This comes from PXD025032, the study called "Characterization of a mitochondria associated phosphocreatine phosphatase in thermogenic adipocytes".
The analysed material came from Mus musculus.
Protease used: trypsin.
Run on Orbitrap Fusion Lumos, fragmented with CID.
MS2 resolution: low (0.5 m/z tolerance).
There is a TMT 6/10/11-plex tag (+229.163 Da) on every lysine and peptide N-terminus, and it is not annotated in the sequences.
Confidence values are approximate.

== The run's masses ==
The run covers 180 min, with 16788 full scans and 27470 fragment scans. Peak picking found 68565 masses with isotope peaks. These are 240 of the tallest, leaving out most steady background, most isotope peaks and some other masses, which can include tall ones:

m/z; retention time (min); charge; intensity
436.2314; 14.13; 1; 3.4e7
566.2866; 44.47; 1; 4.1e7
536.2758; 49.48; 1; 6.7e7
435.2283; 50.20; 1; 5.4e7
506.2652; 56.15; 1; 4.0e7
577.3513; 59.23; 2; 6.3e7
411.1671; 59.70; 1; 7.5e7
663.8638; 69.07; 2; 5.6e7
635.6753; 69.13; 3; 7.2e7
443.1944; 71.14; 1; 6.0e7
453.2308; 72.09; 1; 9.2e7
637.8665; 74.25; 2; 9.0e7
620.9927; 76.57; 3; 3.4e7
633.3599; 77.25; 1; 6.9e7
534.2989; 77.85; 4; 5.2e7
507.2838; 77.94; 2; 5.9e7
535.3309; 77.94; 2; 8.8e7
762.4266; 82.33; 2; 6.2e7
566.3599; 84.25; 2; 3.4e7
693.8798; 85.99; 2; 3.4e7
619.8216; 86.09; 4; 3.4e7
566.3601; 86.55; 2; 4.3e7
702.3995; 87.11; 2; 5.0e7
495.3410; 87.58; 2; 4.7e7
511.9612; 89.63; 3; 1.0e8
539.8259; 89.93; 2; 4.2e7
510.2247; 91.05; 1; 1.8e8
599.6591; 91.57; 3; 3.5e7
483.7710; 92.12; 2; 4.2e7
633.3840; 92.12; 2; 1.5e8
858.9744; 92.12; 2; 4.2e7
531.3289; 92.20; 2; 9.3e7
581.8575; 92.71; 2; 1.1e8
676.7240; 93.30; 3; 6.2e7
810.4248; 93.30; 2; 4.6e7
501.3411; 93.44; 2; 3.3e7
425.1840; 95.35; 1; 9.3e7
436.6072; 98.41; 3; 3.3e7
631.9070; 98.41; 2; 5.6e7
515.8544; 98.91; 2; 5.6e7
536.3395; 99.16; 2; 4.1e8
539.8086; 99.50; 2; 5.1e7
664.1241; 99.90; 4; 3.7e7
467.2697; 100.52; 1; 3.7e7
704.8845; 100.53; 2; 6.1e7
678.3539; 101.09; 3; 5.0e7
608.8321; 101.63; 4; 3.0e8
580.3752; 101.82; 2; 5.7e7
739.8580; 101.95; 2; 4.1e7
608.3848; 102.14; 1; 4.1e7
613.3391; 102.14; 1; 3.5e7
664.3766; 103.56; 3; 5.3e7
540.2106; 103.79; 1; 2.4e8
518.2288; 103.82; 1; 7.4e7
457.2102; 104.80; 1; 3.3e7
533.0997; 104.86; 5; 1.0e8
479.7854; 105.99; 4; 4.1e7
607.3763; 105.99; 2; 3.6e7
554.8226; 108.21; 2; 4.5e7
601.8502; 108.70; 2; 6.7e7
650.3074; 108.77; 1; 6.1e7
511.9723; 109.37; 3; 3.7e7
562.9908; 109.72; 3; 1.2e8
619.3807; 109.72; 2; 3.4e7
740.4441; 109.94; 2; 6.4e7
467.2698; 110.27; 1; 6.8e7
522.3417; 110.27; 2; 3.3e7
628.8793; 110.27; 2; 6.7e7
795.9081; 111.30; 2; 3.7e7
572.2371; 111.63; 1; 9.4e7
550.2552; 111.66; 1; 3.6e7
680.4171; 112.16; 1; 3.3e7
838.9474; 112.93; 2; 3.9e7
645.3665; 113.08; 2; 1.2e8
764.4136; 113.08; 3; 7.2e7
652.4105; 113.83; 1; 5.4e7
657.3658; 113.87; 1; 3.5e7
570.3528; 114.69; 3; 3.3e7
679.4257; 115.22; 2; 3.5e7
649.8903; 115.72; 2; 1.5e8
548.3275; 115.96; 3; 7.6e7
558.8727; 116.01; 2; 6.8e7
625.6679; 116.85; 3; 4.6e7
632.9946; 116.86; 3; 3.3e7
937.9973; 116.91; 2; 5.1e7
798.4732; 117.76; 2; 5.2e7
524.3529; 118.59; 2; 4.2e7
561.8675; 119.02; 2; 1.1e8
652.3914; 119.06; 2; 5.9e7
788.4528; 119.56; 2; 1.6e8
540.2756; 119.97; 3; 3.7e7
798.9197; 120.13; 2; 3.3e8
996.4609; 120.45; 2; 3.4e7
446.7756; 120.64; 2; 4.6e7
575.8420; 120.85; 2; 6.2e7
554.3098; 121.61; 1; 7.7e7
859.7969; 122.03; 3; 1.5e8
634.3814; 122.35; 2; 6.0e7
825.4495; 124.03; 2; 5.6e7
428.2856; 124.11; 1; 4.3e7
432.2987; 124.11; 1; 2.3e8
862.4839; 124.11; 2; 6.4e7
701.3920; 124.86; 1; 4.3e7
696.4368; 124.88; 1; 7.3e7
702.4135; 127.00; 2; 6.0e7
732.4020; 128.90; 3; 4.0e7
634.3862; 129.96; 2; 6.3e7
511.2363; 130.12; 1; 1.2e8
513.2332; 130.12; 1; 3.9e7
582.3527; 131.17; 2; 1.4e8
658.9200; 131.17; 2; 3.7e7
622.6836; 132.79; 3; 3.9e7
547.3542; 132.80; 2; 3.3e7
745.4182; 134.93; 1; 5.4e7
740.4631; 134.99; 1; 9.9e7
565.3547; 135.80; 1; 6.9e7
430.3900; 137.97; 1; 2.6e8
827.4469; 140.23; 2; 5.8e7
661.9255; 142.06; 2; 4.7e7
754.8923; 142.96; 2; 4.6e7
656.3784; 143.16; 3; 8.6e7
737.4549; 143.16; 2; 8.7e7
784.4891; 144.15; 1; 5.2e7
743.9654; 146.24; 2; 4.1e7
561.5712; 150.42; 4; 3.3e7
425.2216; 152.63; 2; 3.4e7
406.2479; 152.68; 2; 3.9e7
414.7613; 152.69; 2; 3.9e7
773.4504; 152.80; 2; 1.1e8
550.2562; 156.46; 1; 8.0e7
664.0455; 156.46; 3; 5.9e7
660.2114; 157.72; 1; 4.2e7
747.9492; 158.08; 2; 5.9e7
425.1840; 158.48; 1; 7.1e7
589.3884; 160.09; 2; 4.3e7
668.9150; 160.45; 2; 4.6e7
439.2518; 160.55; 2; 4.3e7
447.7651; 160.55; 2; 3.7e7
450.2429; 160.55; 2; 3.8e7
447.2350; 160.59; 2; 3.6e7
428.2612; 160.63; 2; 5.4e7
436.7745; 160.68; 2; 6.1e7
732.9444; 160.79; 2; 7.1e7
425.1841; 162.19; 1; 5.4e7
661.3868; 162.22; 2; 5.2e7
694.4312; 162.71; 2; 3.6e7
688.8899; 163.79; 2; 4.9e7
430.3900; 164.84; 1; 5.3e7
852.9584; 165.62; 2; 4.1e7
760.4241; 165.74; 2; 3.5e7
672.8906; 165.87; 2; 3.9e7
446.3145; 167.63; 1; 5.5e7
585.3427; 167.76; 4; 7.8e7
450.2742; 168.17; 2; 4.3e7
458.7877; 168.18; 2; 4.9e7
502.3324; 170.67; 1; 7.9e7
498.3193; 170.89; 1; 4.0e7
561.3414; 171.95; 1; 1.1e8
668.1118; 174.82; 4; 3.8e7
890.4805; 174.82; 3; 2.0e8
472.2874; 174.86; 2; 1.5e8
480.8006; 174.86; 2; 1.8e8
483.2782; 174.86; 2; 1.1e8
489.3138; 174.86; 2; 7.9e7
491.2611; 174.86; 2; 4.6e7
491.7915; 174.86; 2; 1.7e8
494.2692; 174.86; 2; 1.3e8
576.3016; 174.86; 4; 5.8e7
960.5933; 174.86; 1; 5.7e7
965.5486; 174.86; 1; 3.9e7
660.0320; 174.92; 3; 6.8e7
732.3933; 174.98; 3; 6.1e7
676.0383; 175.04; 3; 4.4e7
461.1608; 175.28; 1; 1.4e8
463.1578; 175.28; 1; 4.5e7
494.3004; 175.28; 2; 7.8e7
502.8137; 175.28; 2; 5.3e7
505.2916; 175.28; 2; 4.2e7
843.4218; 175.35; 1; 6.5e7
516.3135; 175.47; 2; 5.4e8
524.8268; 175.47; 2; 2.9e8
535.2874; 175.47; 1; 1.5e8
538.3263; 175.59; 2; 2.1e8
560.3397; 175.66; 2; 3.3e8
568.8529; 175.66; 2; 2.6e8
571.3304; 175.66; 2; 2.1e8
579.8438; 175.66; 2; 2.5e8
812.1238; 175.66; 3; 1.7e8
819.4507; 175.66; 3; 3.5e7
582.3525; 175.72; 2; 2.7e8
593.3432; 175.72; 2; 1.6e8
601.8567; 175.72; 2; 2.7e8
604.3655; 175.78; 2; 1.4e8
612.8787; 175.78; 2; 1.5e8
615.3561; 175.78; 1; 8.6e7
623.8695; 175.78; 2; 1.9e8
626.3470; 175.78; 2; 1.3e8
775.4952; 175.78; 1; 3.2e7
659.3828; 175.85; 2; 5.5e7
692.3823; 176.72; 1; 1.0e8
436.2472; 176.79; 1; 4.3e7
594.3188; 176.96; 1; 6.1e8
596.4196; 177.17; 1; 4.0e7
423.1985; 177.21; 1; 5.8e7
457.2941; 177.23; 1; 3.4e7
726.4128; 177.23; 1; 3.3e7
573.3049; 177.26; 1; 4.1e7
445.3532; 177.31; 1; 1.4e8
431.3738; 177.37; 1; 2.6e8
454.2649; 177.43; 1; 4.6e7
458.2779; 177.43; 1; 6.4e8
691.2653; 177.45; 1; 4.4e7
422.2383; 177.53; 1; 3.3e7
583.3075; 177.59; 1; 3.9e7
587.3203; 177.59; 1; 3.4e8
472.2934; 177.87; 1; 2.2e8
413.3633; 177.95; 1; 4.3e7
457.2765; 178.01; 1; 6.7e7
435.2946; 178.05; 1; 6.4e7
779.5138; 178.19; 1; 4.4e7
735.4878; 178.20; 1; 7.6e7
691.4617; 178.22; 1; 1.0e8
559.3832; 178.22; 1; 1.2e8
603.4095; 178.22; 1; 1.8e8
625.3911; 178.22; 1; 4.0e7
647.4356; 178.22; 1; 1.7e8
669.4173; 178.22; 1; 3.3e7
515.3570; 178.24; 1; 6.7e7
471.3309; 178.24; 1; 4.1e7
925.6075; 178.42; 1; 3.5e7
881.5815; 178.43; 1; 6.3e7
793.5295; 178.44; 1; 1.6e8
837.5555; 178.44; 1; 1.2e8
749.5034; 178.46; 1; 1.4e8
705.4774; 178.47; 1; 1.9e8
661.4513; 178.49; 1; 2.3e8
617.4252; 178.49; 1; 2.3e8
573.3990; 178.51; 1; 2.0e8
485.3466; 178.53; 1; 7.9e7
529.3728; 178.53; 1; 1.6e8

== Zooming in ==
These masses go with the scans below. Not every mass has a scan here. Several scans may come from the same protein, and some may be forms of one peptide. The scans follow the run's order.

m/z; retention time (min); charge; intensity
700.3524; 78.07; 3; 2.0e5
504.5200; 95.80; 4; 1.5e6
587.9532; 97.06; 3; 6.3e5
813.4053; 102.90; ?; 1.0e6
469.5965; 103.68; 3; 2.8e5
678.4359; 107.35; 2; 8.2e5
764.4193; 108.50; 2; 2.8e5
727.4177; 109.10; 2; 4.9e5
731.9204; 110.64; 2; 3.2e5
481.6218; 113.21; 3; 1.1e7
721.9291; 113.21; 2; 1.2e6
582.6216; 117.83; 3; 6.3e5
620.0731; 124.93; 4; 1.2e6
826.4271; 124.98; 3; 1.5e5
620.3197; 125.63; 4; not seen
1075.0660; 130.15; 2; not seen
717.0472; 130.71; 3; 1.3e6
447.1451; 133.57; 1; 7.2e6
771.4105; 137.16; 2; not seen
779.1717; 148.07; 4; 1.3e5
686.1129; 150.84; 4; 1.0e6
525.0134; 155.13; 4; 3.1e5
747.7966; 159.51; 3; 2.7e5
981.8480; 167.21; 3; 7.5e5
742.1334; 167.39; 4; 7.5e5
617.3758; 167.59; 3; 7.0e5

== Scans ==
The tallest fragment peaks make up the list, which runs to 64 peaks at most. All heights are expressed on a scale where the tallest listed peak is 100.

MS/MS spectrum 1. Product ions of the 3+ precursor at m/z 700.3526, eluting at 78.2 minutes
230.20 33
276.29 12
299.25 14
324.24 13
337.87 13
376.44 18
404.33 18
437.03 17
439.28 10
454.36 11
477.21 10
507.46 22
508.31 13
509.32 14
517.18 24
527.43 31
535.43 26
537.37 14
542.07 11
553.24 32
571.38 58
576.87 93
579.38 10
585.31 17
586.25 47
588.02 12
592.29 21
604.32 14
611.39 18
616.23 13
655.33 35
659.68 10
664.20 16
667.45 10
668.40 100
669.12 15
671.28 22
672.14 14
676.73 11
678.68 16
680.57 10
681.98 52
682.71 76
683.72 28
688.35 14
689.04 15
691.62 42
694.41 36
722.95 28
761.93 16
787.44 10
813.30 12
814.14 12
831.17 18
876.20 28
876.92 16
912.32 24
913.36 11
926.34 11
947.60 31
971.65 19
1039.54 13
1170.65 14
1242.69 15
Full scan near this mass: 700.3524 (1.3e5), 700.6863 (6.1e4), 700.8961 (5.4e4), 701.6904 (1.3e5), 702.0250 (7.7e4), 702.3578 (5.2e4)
Plausible peptides:
  NQNLPENIANGEHYTR 0.99
Source protein: Solute carrier family 22 member 23 (Slc22a23, Q3UHH2)
Annotation:
276.29 y2+ +TR
439.28 y3+ +Y
876.20 y7+
947.60 y8+ +A
588.02 y10++ +NI
586.25 b3+ +NQN
1039.54 b7+
576.87 b8++ +I
831.17 b13++
912.32 b14++ +Y
689.04 b11-H2O++
694.41 precursor-H2O+++

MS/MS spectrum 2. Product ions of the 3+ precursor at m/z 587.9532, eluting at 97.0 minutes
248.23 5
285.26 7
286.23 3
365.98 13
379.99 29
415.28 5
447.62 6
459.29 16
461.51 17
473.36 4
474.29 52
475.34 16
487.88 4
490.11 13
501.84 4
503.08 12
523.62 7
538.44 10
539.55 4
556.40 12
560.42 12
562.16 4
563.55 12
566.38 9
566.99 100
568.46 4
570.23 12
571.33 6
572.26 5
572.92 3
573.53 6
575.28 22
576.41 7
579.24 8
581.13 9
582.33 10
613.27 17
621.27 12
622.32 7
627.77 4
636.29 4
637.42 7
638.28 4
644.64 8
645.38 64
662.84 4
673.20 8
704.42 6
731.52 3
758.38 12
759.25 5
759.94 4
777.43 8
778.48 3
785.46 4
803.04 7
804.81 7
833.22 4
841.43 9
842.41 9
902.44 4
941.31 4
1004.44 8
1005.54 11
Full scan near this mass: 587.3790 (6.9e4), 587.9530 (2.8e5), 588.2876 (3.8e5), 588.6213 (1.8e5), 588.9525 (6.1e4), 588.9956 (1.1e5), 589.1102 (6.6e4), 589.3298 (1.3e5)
Plausible peptides:
  EDFHYGM(+15.99)VVTYR 0.99
Source protein: Complement component receptor 1-like protein (Cr1l, Q64735)
Annotation:
538.44 y4+
637.42 y5+ +V
841.43 y7+ +GM(+15.99)
1004.44 y8+ +Y
503.08 y8++
644.64 y10++ +FH
474.29 b2+ +ED
621.27 b3+ +F
758.38 b4+ +H
379.99 b4++
461.51 b5++ +Y
490.11 b6++ +G
563.55 b7++ +M(+15.99)
613.27 b8++ +V
582.33 precursor-H2O+++
475.34 b2+ 13C
539.55 y4+ 13C
638.28 y5+ 13C
759.25 b4+ 13C

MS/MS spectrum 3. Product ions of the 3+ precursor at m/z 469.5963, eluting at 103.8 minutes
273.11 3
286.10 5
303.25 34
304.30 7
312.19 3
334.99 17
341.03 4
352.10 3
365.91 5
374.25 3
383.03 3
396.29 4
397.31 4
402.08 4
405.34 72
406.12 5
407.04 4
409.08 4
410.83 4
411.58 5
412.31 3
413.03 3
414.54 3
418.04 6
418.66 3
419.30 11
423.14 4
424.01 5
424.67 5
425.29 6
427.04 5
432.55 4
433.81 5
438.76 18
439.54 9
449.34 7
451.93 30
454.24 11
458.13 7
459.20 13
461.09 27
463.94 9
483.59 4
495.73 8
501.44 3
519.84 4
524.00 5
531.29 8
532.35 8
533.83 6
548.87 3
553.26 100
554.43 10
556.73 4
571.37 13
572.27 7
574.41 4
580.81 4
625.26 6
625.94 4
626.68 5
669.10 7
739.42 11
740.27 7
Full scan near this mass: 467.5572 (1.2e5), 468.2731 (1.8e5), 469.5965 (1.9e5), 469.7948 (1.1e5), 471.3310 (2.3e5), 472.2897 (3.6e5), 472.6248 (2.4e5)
Plausible peptides:
  MPLPAHLDQR 0.98
Source protein: Kelch domain-containing protein 7A (Klhdc7a, A2APT9)
Annotation:
303.25 y2+ +QR
531.29 y4+ +LD
571.37 b3+ +MPL
438.76 b6++ +PAH
334.99 y5++ or b4++
553.26 b8++ or b3-H2O+
739.42 y6+ or b5+
463.94 precursor-H2O+++

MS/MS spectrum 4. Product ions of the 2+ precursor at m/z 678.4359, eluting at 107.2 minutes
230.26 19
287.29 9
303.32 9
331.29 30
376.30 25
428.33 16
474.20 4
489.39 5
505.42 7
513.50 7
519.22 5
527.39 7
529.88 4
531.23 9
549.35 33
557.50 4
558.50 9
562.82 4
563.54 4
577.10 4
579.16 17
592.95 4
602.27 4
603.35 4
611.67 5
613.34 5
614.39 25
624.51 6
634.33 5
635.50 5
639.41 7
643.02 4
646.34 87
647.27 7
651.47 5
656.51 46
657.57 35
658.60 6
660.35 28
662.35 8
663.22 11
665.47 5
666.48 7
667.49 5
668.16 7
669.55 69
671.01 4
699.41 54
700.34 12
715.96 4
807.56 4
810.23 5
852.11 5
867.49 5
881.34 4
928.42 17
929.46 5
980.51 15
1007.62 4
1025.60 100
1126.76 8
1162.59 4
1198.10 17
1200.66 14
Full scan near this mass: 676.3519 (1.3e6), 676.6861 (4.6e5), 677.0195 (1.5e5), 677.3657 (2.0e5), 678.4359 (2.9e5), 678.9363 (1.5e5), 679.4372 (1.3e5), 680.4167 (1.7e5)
Plausible peptides:
  TPTQPLLK 0.99
Source protein: Solute carrier family 12 member 2 (Slc12a2, P55012)
Annotation:
376.30 y1+ +K
489.39 y2+ +L
602.27 y3+ +L
699.41 y4+ +P
928.42 y6+ +TQ
1025.60 y7+ +P
513.50 y7++
331.29 b1+ +T
428.33 b2+ +P
867.49 b6+
980.51 b7+ +L
1007.62 y7-H2O+
639.41 b4-H2O+
303.32 a1+
669.55 precursor-H2O++
700.34 y4+ 13C
929.46 y6+ 13C

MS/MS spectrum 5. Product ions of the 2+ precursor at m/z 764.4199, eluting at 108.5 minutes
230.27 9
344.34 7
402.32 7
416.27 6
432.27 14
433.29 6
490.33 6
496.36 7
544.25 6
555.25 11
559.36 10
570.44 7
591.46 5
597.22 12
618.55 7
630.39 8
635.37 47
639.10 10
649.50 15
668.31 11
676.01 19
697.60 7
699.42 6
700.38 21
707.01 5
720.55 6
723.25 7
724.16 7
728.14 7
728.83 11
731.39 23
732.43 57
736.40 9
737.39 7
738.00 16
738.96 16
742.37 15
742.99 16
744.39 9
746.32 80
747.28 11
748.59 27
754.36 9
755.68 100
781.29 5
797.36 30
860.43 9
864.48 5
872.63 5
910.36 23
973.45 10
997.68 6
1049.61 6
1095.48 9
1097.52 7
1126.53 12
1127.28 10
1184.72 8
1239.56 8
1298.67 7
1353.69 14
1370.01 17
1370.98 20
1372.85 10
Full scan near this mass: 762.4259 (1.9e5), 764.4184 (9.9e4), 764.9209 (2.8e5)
Plausible peptides: no reliable match

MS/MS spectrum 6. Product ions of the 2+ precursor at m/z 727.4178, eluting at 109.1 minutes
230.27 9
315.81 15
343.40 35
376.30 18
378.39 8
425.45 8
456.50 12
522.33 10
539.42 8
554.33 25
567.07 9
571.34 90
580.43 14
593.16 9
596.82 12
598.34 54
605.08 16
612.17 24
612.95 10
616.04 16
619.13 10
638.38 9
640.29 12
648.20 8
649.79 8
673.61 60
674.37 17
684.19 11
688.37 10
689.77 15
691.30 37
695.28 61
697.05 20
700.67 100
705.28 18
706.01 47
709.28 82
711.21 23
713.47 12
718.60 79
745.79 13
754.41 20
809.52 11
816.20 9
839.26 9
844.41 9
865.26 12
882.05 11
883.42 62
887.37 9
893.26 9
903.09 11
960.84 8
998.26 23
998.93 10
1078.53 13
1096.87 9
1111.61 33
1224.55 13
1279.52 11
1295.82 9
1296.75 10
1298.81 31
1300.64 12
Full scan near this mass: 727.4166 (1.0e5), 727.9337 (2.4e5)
Plausible peptides:
  ILDENTYK 0.99
Source protein: Transmembrane protein 106A (Tmem106a, Q8VC04)
Annotation:
376.30 y1+ +K
539.42 y2+ +Y
640.29 y3+ +T
754.41 y4+ +N
883.42 y5+ +E
1111.61 y7+ +LD
343.40 b1+ +I
571.34 b3+ +LD
1078.53 b7+
522.33 y2-NH3+
718.60 precursor-H2O++

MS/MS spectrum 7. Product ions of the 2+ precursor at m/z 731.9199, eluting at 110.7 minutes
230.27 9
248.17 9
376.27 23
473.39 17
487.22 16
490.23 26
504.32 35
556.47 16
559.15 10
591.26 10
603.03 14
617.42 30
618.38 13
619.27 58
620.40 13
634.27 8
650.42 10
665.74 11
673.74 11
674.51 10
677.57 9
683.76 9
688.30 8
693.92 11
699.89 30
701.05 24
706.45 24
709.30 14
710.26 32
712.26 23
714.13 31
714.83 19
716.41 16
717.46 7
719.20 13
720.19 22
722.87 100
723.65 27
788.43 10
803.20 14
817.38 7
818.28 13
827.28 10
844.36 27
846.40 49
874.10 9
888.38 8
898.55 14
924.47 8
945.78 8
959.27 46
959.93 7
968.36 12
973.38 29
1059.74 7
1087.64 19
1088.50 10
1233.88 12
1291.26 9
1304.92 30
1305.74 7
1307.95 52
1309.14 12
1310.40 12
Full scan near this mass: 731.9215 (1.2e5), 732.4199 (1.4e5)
Plausible peptides:
  MEENIIQK 0.95
Source protein: Kelch domain-containing protein 7A (Klhdc7a, A2APT9)
Annotation:
376.27 y1+ +K
504.32 y2+ +Q
617.42 y3+ +I
490.23 b2+ +ME
619.27 b3+ +E
846.40 b5+ +NI
1087.64 b7+ +IQ
591.26 a3+
487.22 y6++ or y2-NH3+
722.87 precursor-H2O++
618.38 y3+ 13C
620.40 b3+ 13C
1088.50 b7+ 13C

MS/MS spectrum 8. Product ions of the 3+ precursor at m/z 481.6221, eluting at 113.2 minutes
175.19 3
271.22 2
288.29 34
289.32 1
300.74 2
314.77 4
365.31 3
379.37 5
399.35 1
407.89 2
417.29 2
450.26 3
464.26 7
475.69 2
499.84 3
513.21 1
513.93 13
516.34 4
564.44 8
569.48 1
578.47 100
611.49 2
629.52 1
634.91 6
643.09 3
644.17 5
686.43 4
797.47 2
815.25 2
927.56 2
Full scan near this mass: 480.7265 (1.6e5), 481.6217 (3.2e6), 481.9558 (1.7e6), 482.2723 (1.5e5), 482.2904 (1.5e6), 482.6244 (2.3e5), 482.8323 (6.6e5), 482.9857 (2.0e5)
Plausible peptides:
  TLQNQLVELR 0.99
Source protein: Microtubule-actin cross-linking factor 1, isoforms 1/2/3/4 (Macf1, Q9QXZ0)
Annotation:
175.19 y1+ +R
288.29 y2+ +L
417.29 y3+ +E
516.34 y4+ +V
629.52 y5+ +L
379.37 y6++ +Q
686.43 b4+
407.89 b5++ +Q
927.56 b6+ +L
464.26 b6++
513.93 b7++ +V
578.47 b8++ +E
634.91 b9++ +L
271.22 y2-NH3+
797.47 b5-NH3+
475.69 precursor-H2O+++

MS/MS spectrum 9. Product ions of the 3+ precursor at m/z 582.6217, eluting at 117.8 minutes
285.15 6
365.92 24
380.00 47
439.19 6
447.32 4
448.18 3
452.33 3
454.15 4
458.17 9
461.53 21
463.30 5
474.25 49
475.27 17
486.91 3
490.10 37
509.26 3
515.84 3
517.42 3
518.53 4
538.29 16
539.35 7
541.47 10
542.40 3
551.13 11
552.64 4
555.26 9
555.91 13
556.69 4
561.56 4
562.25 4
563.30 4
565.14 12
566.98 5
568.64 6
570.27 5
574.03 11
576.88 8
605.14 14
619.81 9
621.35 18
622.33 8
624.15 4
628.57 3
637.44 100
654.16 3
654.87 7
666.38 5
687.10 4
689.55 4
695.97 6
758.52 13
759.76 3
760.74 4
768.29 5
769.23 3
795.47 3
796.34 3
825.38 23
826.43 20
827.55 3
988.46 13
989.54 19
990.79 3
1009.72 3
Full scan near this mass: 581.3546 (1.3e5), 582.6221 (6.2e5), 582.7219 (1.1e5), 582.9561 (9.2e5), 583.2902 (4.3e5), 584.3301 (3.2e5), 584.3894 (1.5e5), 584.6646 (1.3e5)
Against scan 2, the neutral mass is about 15.99 Da lighter. Recurring here: that scan's b2+, b3+, b4+, b4++, b5++, b6++, y4+ and y5+. Moved by the same mass, divided by the ion's charge: scan 2's b7++ to 555.26, b8++ to 605.14, y7+ to 825.38, y8+ to 988.46.
Plausible peptides:
  EDFHYGMVVTYR 0.99
Source protein: Complement component receptor 1-like protein (Cr1l, Q64735)
Annotation:
439.19 y3+ +TYR
538.29 y4+ +V
637.44 y5+ +V
825.38 y7+ +GM
988.46 y8+ +Y
474.25 b2+ +ED
621.35 b3+ +F
758.52 b4+ +H
380.00 b4++
461.53 b5++ +Y
490.10 b6++ +G
555.26 b7++ +M
605.14 b8++ +V
475.27 b2+ 13C
539.35 y4+ 13C
622.33 b3+ 13C

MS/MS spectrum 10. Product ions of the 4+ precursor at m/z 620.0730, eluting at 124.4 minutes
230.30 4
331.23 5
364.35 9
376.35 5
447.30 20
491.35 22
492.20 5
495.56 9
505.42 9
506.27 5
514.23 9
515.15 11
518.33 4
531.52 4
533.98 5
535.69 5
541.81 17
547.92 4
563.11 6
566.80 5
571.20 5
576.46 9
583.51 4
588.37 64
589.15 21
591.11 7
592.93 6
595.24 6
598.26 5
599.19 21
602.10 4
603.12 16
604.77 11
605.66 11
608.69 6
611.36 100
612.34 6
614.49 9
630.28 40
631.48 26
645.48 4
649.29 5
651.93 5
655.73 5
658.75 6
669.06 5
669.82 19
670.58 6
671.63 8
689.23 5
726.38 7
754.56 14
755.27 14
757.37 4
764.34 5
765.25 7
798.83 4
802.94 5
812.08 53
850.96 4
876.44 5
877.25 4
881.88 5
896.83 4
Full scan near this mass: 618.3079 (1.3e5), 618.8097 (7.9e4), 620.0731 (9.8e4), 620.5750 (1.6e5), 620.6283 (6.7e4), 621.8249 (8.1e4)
Plausible peptides:
  TPSDPENGLVHVHTGIQFGSR 0.98
Source protein: Complement component receptor 1-like protein (Cr1l, Q64735)
Annotation:
764.34 y7+
669.82 y12++
754.56 y14++ +GL
331.23 b1+ +T
515.15 b3+ +PS
630.28 b4+ +D
364.35 b5++ +P
671.63 b17+++

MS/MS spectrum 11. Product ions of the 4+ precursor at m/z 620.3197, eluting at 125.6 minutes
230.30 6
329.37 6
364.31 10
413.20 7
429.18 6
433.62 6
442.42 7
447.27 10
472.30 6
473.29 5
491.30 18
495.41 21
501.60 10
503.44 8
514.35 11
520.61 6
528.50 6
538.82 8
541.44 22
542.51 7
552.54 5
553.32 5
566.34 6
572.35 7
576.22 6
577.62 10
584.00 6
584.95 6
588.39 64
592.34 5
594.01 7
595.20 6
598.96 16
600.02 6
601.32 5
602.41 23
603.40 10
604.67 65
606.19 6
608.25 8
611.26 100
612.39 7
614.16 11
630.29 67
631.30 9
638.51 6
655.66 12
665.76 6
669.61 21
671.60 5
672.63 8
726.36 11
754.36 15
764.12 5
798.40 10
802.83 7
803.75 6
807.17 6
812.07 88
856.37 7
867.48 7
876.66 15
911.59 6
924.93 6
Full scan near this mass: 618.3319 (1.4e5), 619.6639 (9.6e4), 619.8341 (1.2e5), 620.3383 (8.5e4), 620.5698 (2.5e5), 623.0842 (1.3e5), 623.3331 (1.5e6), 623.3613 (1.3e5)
Relative to scan 10, the neutral mass is about 0.99 Da heavier. Shared peaks include that scan's b4+, b5++, y12++ and y14++.
Plausible peptides:
  TPSDPEN(+0.98)GLVHVHTGIQFGSR 0.90
Source protein: Complement component receptor 1-like protein (Cr1l, Q64735)
Annotation:
669.61 y12++
726.36 y13++ +L
754.36 y14++ +G
503.44 y14+++
812.07 y15++ +N(+0.98)
876.66 y16++ +E
924.93 y17++ +P
655.66 y18+++ +D
630.29 b4+
364.31 b5++ +P
856.37 b6+ +E
798.40 b13-H2O++
602.41 a4+
631.30 b4+ 13C

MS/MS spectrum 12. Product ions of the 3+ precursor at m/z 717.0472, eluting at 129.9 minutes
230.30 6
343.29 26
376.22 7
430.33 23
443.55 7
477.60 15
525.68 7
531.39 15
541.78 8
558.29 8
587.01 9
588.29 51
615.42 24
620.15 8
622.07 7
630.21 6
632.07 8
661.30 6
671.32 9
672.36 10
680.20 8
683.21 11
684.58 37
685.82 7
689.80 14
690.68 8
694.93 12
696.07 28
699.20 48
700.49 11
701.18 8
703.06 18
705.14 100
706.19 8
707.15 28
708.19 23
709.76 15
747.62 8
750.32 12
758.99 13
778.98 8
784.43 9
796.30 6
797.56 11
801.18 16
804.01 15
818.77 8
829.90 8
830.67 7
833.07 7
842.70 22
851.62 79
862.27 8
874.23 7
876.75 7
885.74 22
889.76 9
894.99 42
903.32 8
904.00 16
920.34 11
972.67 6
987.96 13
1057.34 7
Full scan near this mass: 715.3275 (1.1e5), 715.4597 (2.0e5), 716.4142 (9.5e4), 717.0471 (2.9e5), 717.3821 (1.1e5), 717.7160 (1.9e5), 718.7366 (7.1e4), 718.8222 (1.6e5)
Plausible peptides:
  LQSLLTSQENSSTTSPAR 0.99
Source protein: Complement component receptor 1-like protein (Cr1l, Q64735)
Annotation:
430.33 y4+
531.39 y5+ +T
558.29 b3+ +LQS
885.74 b6+ +LLT
972.67 b7+ +S
672.36 b10++ +QEN
987.96 b17++
707.15 b11-H2O++
801.18 b13-H2O++
851.62 b14-H2O++
343.29 y3+ or b1+
615.42 b9++ or y6-NH3+
894.99 b15-H2O++ or y17-H2O++
904.00 y17++ or b15++

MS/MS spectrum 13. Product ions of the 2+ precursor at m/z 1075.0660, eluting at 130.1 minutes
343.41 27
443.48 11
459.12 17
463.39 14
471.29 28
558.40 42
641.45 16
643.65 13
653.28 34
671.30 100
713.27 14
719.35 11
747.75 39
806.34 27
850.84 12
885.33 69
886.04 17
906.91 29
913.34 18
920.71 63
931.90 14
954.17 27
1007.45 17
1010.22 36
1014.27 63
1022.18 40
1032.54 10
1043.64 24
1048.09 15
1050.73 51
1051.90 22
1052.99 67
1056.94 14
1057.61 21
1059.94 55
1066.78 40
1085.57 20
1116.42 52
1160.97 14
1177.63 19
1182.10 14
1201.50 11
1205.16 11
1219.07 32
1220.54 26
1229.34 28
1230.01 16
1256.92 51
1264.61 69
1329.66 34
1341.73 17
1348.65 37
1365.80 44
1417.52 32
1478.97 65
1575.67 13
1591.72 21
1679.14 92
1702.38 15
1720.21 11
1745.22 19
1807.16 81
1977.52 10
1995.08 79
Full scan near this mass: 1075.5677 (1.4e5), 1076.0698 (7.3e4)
Plausible peptides:
  LQSLLTSQENSSTTSPAR 0.99
Source protein: Complement component receptor 1-like protein (Cr1l, Q64735)
Annotation:
719.35 y7+
806.34 y8+ +S
920.71 y9+ +N
1177.63 y11+ +QE
1264.61 y12+ +S
1365.80 y13+ +T
1478.97 y14+ +L
1679.14 y16+ +SL
1807.16 y17+ +Q
471.29 b2+ +LQ
558.40 b3+ +S
1230.01 b9+
1720.21 b14+
443.48 a2+
643.65 a4+
343.41 y3+ or b1+

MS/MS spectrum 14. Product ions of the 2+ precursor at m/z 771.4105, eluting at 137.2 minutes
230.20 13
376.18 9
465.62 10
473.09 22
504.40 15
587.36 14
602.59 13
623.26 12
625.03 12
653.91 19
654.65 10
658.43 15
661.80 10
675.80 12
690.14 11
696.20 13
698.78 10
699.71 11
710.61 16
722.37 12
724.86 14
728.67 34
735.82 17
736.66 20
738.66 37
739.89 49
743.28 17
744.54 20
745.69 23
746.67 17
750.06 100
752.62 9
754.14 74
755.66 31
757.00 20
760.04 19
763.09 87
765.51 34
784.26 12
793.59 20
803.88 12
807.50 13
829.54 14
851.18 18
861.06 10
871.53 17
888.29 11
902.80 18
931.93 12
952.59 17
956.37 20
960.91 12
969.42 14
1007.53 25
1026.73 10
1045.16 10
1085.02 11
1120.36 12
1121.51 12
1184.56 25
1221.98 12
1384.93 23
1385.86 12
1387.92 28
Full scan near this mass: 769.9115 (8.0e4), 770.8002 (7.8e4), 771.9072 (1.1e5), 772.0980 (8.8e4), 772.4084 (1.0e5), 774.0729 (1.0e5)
Plausible peptides: no confident match

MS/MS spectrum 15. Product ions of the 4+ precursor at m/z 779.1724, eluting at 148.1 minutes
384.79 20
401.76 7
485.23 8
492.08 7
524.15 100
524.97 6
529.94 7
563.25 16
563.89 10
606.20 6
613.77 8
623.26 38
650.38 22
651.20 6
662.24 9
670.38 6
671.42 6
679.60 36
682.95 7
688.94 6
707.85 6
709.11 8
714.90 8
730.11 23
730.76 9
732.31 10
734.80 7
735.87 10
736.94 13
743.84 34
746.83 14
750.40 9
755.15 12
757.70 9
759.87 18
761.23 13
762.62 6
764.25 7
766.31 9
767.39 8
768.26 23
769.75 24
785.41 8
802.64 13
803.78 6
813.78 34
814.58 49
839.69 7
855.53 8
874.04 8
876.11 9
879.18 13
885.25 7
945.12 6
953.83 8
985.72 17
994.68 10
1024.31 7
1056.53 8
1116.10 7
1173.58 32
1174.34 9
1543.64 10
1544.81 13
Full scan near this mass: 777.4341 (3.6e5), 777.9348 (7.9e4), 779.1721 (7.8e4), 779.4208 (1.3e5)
Plausible peptides:
  LQAADEEEELEGPPSYKPPTPK at M+1 0.90
Source protein: Nectin-2 (Nectin2, P32507)
Annotation:
768.26 y5+
384.79 y5++
736.94 y9++
785.41 y10++ +P
813.78 y11++ +G
679.60 b10++
743.84 b11++ +E
1543.64 b12+ +G
994.68 b16++
1173.58 b17++ +K
750.40 y5-H2O+
734.80 b11-H2O++
985.72 b16-H2O++

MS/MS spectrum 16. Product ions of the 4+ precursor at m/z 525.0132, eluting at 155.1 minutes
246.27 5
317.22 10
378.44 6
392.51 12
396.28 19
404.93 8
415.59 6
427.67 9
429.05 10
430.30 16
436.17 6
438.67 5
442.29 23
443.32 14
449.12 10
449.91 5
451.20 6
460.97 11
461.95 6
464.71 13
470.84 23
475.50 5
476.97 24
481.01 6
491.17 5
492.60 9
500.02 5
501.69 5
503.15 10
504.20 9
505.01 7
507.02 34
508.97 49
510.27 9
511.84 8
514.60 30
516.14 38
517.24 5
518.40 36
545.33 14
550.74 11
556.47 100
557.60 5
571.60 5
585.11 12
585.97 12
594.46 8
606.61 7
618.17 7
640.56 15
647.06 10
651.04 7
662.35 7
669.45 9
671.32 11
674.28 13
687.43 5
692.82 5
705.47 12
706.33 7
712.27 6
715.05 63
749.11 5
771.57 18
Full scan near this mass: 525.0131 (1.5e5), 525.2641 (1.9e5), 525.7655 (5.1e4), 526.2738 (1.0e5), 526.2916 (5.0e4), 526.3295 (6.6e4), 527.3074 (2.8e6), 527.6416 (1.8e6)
Plausible peptides: no confident match

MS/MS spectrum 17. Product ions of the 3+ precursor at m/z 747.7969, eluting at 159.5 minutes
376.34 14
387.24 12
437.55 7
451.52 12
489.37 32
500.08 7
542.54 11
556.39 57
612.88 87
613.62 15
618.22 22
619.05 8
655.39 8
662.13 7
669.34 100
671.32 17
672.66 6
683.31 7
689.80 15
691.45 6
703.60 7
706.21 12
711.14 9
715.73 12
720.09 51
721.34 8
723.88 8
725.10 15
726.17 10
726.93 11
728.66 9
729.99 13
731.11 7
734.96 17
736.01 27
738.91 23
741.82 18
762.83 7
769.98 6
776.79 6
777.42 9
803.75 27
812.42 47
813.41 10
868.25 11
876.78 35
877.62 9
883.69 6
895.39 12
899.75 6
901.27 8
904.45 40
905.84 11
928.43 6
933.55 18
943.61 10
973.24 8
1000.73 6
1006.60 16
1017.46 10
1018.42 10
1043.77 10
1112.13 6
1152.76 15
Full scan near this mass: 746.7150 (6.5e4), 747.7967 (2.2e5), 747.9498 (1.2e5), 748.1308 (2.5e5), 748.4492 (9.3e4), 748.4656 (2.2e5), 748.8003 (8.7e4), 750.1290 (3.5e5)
Plausible peptides:
  KGEQPLLLTNAELK 0.99
Source protein: Solute carrier family 22 member 23 (Slc22a23, Q3UHH2)
Annotation:
376.34 y1+ +K
489.37 y2+ +L
904.45 y6+
1017.46 y7+ +L
734.96 y11++
387.24 b3++ +KGE
451.52 b4++ +Q
500.08 b5++ +P
556.39 b6++ +L
612.88 b7++ +L
669.34 b8++ +L
720.09 b9++ +T
777.42 b10++ +N
812.42 b11++ +A
876.78 b12++ +E
933.55 b13++ +L
662.13 y10-H2O++
883.69 b4-H2O+
711.14 b9-H2O++
868.25 b12-H2O++
671.32 y10++ or y4-H2O+
803.75 b11-H2O++ or y5+

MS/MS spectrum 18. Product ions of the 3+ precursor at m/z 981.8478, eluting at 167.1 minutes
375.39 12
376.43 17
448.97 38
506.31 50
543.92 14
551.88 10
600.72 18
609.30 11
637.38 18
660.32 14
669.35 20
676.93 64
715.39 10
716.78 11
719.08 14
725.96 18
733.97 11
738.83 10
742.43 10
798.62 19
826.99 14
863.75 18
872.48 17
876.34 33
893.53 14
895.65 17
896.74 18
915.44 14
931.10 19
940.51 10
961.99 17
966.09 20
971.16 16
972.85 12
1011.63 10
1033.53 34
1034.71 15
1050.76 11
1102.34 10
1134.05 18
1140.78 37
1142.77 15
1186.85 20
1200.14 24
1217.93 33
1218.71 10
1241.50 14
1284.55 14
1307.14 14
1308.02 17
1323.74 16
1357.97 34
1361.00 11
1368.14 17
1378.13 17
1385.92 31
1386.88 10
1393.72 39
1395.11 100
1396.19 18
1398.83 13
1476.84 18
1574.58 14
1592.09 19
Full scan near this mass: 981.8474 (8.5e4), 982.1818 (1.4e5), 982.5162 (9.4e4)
Plausible peptides:
  TSQNSELNNMQDLVEDYKK 0.99
Source protein: Keratin, type II cytoskeletal 2 epidermal (KRT2, P35908, Homo sapiens) (or a close relative), a common contaminant
Annotation:
376.43 y1+ +K
896.74 y3+ +YK
448.97 y3++
1011.63 y4+ +D
506.31 y4++
1140.78 y5+ +E
676.93 y7++ +LV
798.62 y9++ +QD
1142.77 y15++
660.32 b4+
876.34 b6+ +SE
1217.93 b9+ +LNN
609.30 b9++
1476.84 b11+ +MQ
893.53 b14-H2O++

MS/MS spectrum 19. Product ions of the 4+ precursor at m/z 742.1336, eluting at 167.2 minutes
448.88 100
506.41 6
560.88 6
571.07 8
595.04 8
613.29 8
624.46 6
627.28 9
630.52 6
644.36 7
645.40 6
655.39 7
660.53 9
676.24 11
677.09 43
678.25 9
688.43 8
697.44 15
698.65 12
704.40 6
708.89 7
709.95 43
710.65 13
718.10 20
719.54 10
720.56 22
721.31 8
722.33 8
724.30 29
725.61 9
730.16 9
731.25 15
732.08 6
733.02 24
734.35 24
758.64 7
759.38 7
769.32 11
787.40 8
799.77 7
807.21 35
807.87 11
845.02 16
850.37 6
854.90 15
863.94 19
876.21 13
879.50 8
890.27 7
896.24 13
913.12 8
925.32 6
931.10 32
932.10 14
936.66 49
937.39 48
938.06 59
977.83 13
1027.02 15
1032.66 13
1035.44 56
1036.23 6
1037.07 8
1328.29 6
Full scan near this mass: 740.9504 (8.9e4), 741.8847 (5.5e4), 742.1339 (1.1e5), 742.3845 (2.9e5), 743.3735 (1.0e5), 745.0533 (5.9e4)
Plausible peptides: none found

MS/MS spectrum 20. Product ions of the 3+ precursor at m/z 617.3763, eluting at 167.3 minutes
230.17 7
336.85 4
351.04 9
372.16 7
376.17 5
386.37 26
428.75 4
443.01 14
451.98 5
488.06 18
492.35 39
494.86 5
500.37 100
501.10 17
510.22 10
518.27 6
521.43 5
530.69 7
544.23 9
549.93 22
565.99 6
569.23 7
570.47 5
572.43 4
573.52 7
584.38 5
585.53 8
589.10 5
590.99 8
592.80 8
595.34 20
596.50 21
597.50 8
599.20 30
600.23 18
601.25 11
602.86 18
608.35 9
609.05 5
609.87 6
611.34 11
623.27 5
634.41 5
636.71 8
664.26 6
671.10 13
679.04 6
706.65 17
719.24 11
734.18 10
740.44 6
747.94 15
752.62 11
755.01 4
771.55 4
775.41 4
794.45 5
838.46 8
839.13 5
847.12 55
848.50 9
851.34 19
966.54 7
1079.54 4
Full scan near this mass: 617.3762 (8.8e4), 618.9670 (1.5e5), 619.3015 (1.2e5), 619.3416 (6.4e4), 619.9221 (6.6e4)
Plausible peptides:
  KLALDVEIATYR 0.99
Source protein: Keratin, type II cytoskeletal 2 epidermal (KRT2, P35908, Homo sapiens) (or a close relative), a common contaminant
Annotation:
510.22 y4+
623.27 y5+ +I
851.34 y7+ +VE
966.54 y8+ +D
1079.54 y9+ +L
351.04 b2++ +KL
771.55 b3+ +A
386.37 b3++
443.01 b4++ +L
500.37 b5++ +D
549.93 b6++ +V
671.10 b8++ +EI
706.65 b9++ +A
838.46 b11++ +TY
747.94 b10-H2O++
611.34 precursor-H2O+++

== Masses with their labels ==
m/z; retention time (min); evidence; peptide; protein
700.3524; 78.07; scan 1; NQNLPENIANGEHYTR; Slc22a23
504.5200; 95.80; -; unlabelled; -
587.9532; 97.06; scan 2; EDFHYGM(+15.99)VVTYR; Cr1l
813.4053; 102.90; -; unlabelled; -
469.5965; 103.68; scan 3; MPLPAHLDQR; Klhdc7a
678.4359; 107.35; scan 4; TPTQPLLK; Slc12a2
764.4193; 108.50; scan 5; unlabelled; -
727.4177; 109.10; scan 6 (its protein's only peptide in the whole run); ILDENTYK; Tmem106a (rests on one peptide)
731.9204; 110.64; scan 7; MEENIIQK; Klhdc7a
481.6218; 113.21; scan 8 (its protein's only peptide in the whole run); TLQNQLVELR; Macf1 (rests on one peptide)
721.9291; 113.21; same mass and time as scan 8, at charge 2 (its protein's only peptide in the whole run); TLQNQLVELR; Macf1 (rests on one peptide)
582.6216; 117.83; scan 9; EDFHYGMVVTYR; Cr1l
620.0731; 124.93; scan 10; TPSDPENGLVHVHTGIQFGSR; Cr1l
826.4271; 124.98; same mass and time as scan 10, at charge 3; TPSDPENGLVHVHTGIQFGSR; Cr1l
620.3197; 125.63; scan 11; TPSDPEN(+0.98)GLVHVHTGIQFGSR; Cr1l
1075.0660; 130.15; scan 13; LQSLLTSQENSSTTSPAR; Cr1l
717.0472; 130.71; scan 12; LQSLLTSQENSSTTSPAR; Cr1l
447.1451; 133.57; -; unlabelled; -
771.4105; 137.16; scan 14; unlabelled; -
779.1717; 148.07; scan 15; LQAADEEEELEGPPSYKPPTPK at M+1; Nectin2
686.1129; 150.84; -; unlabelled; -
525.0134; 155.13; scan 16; unlabelled; -
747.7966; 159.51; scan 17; KGEQPLLLTNAELK; Slc22a23
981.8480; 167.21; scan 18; TSQNSELNNMQDLVEDYKK; KRT2 of Homo sapiens (or a close relative), a contaminant
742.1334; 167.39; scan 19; unlabelled; -
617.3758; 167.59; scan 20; KLALDVEIATYR; KRT2 of Homo sapiens (or a close relative), a contaminant

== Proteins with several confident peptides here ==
- Scans 1 and 17: 2 peptides of Solute carrier family 22 member 23 (Slc22a23, Q3UHH2). These scans cover residues 626-641 and 649-662 of its 689 residues.
- Scans 2, 9, 10, 11, 12 and 13: 3 peptides of Complement component receptor 1-like protein (Cr1l, Q64735). These scans cover residues 148-168, 225-236 and 458-475 of its 483 residues.
- Scans 3 and 7: 2 peptides of Kelch domain-containing protein 7A (Klhdc7a, A2APT9). These scans cover residues 269-276 and 380-389 of its 773 residues.
- Scans 18 and 20: 2 peptides of Keratin, type II cytoskeletal 2 epidermal (KRT2, P35908, Homo sapiens), a common contaminant. These scans cover residues 248-266 and 470-481 of its 639 residues. 1 of the peptides could also come from a close relative.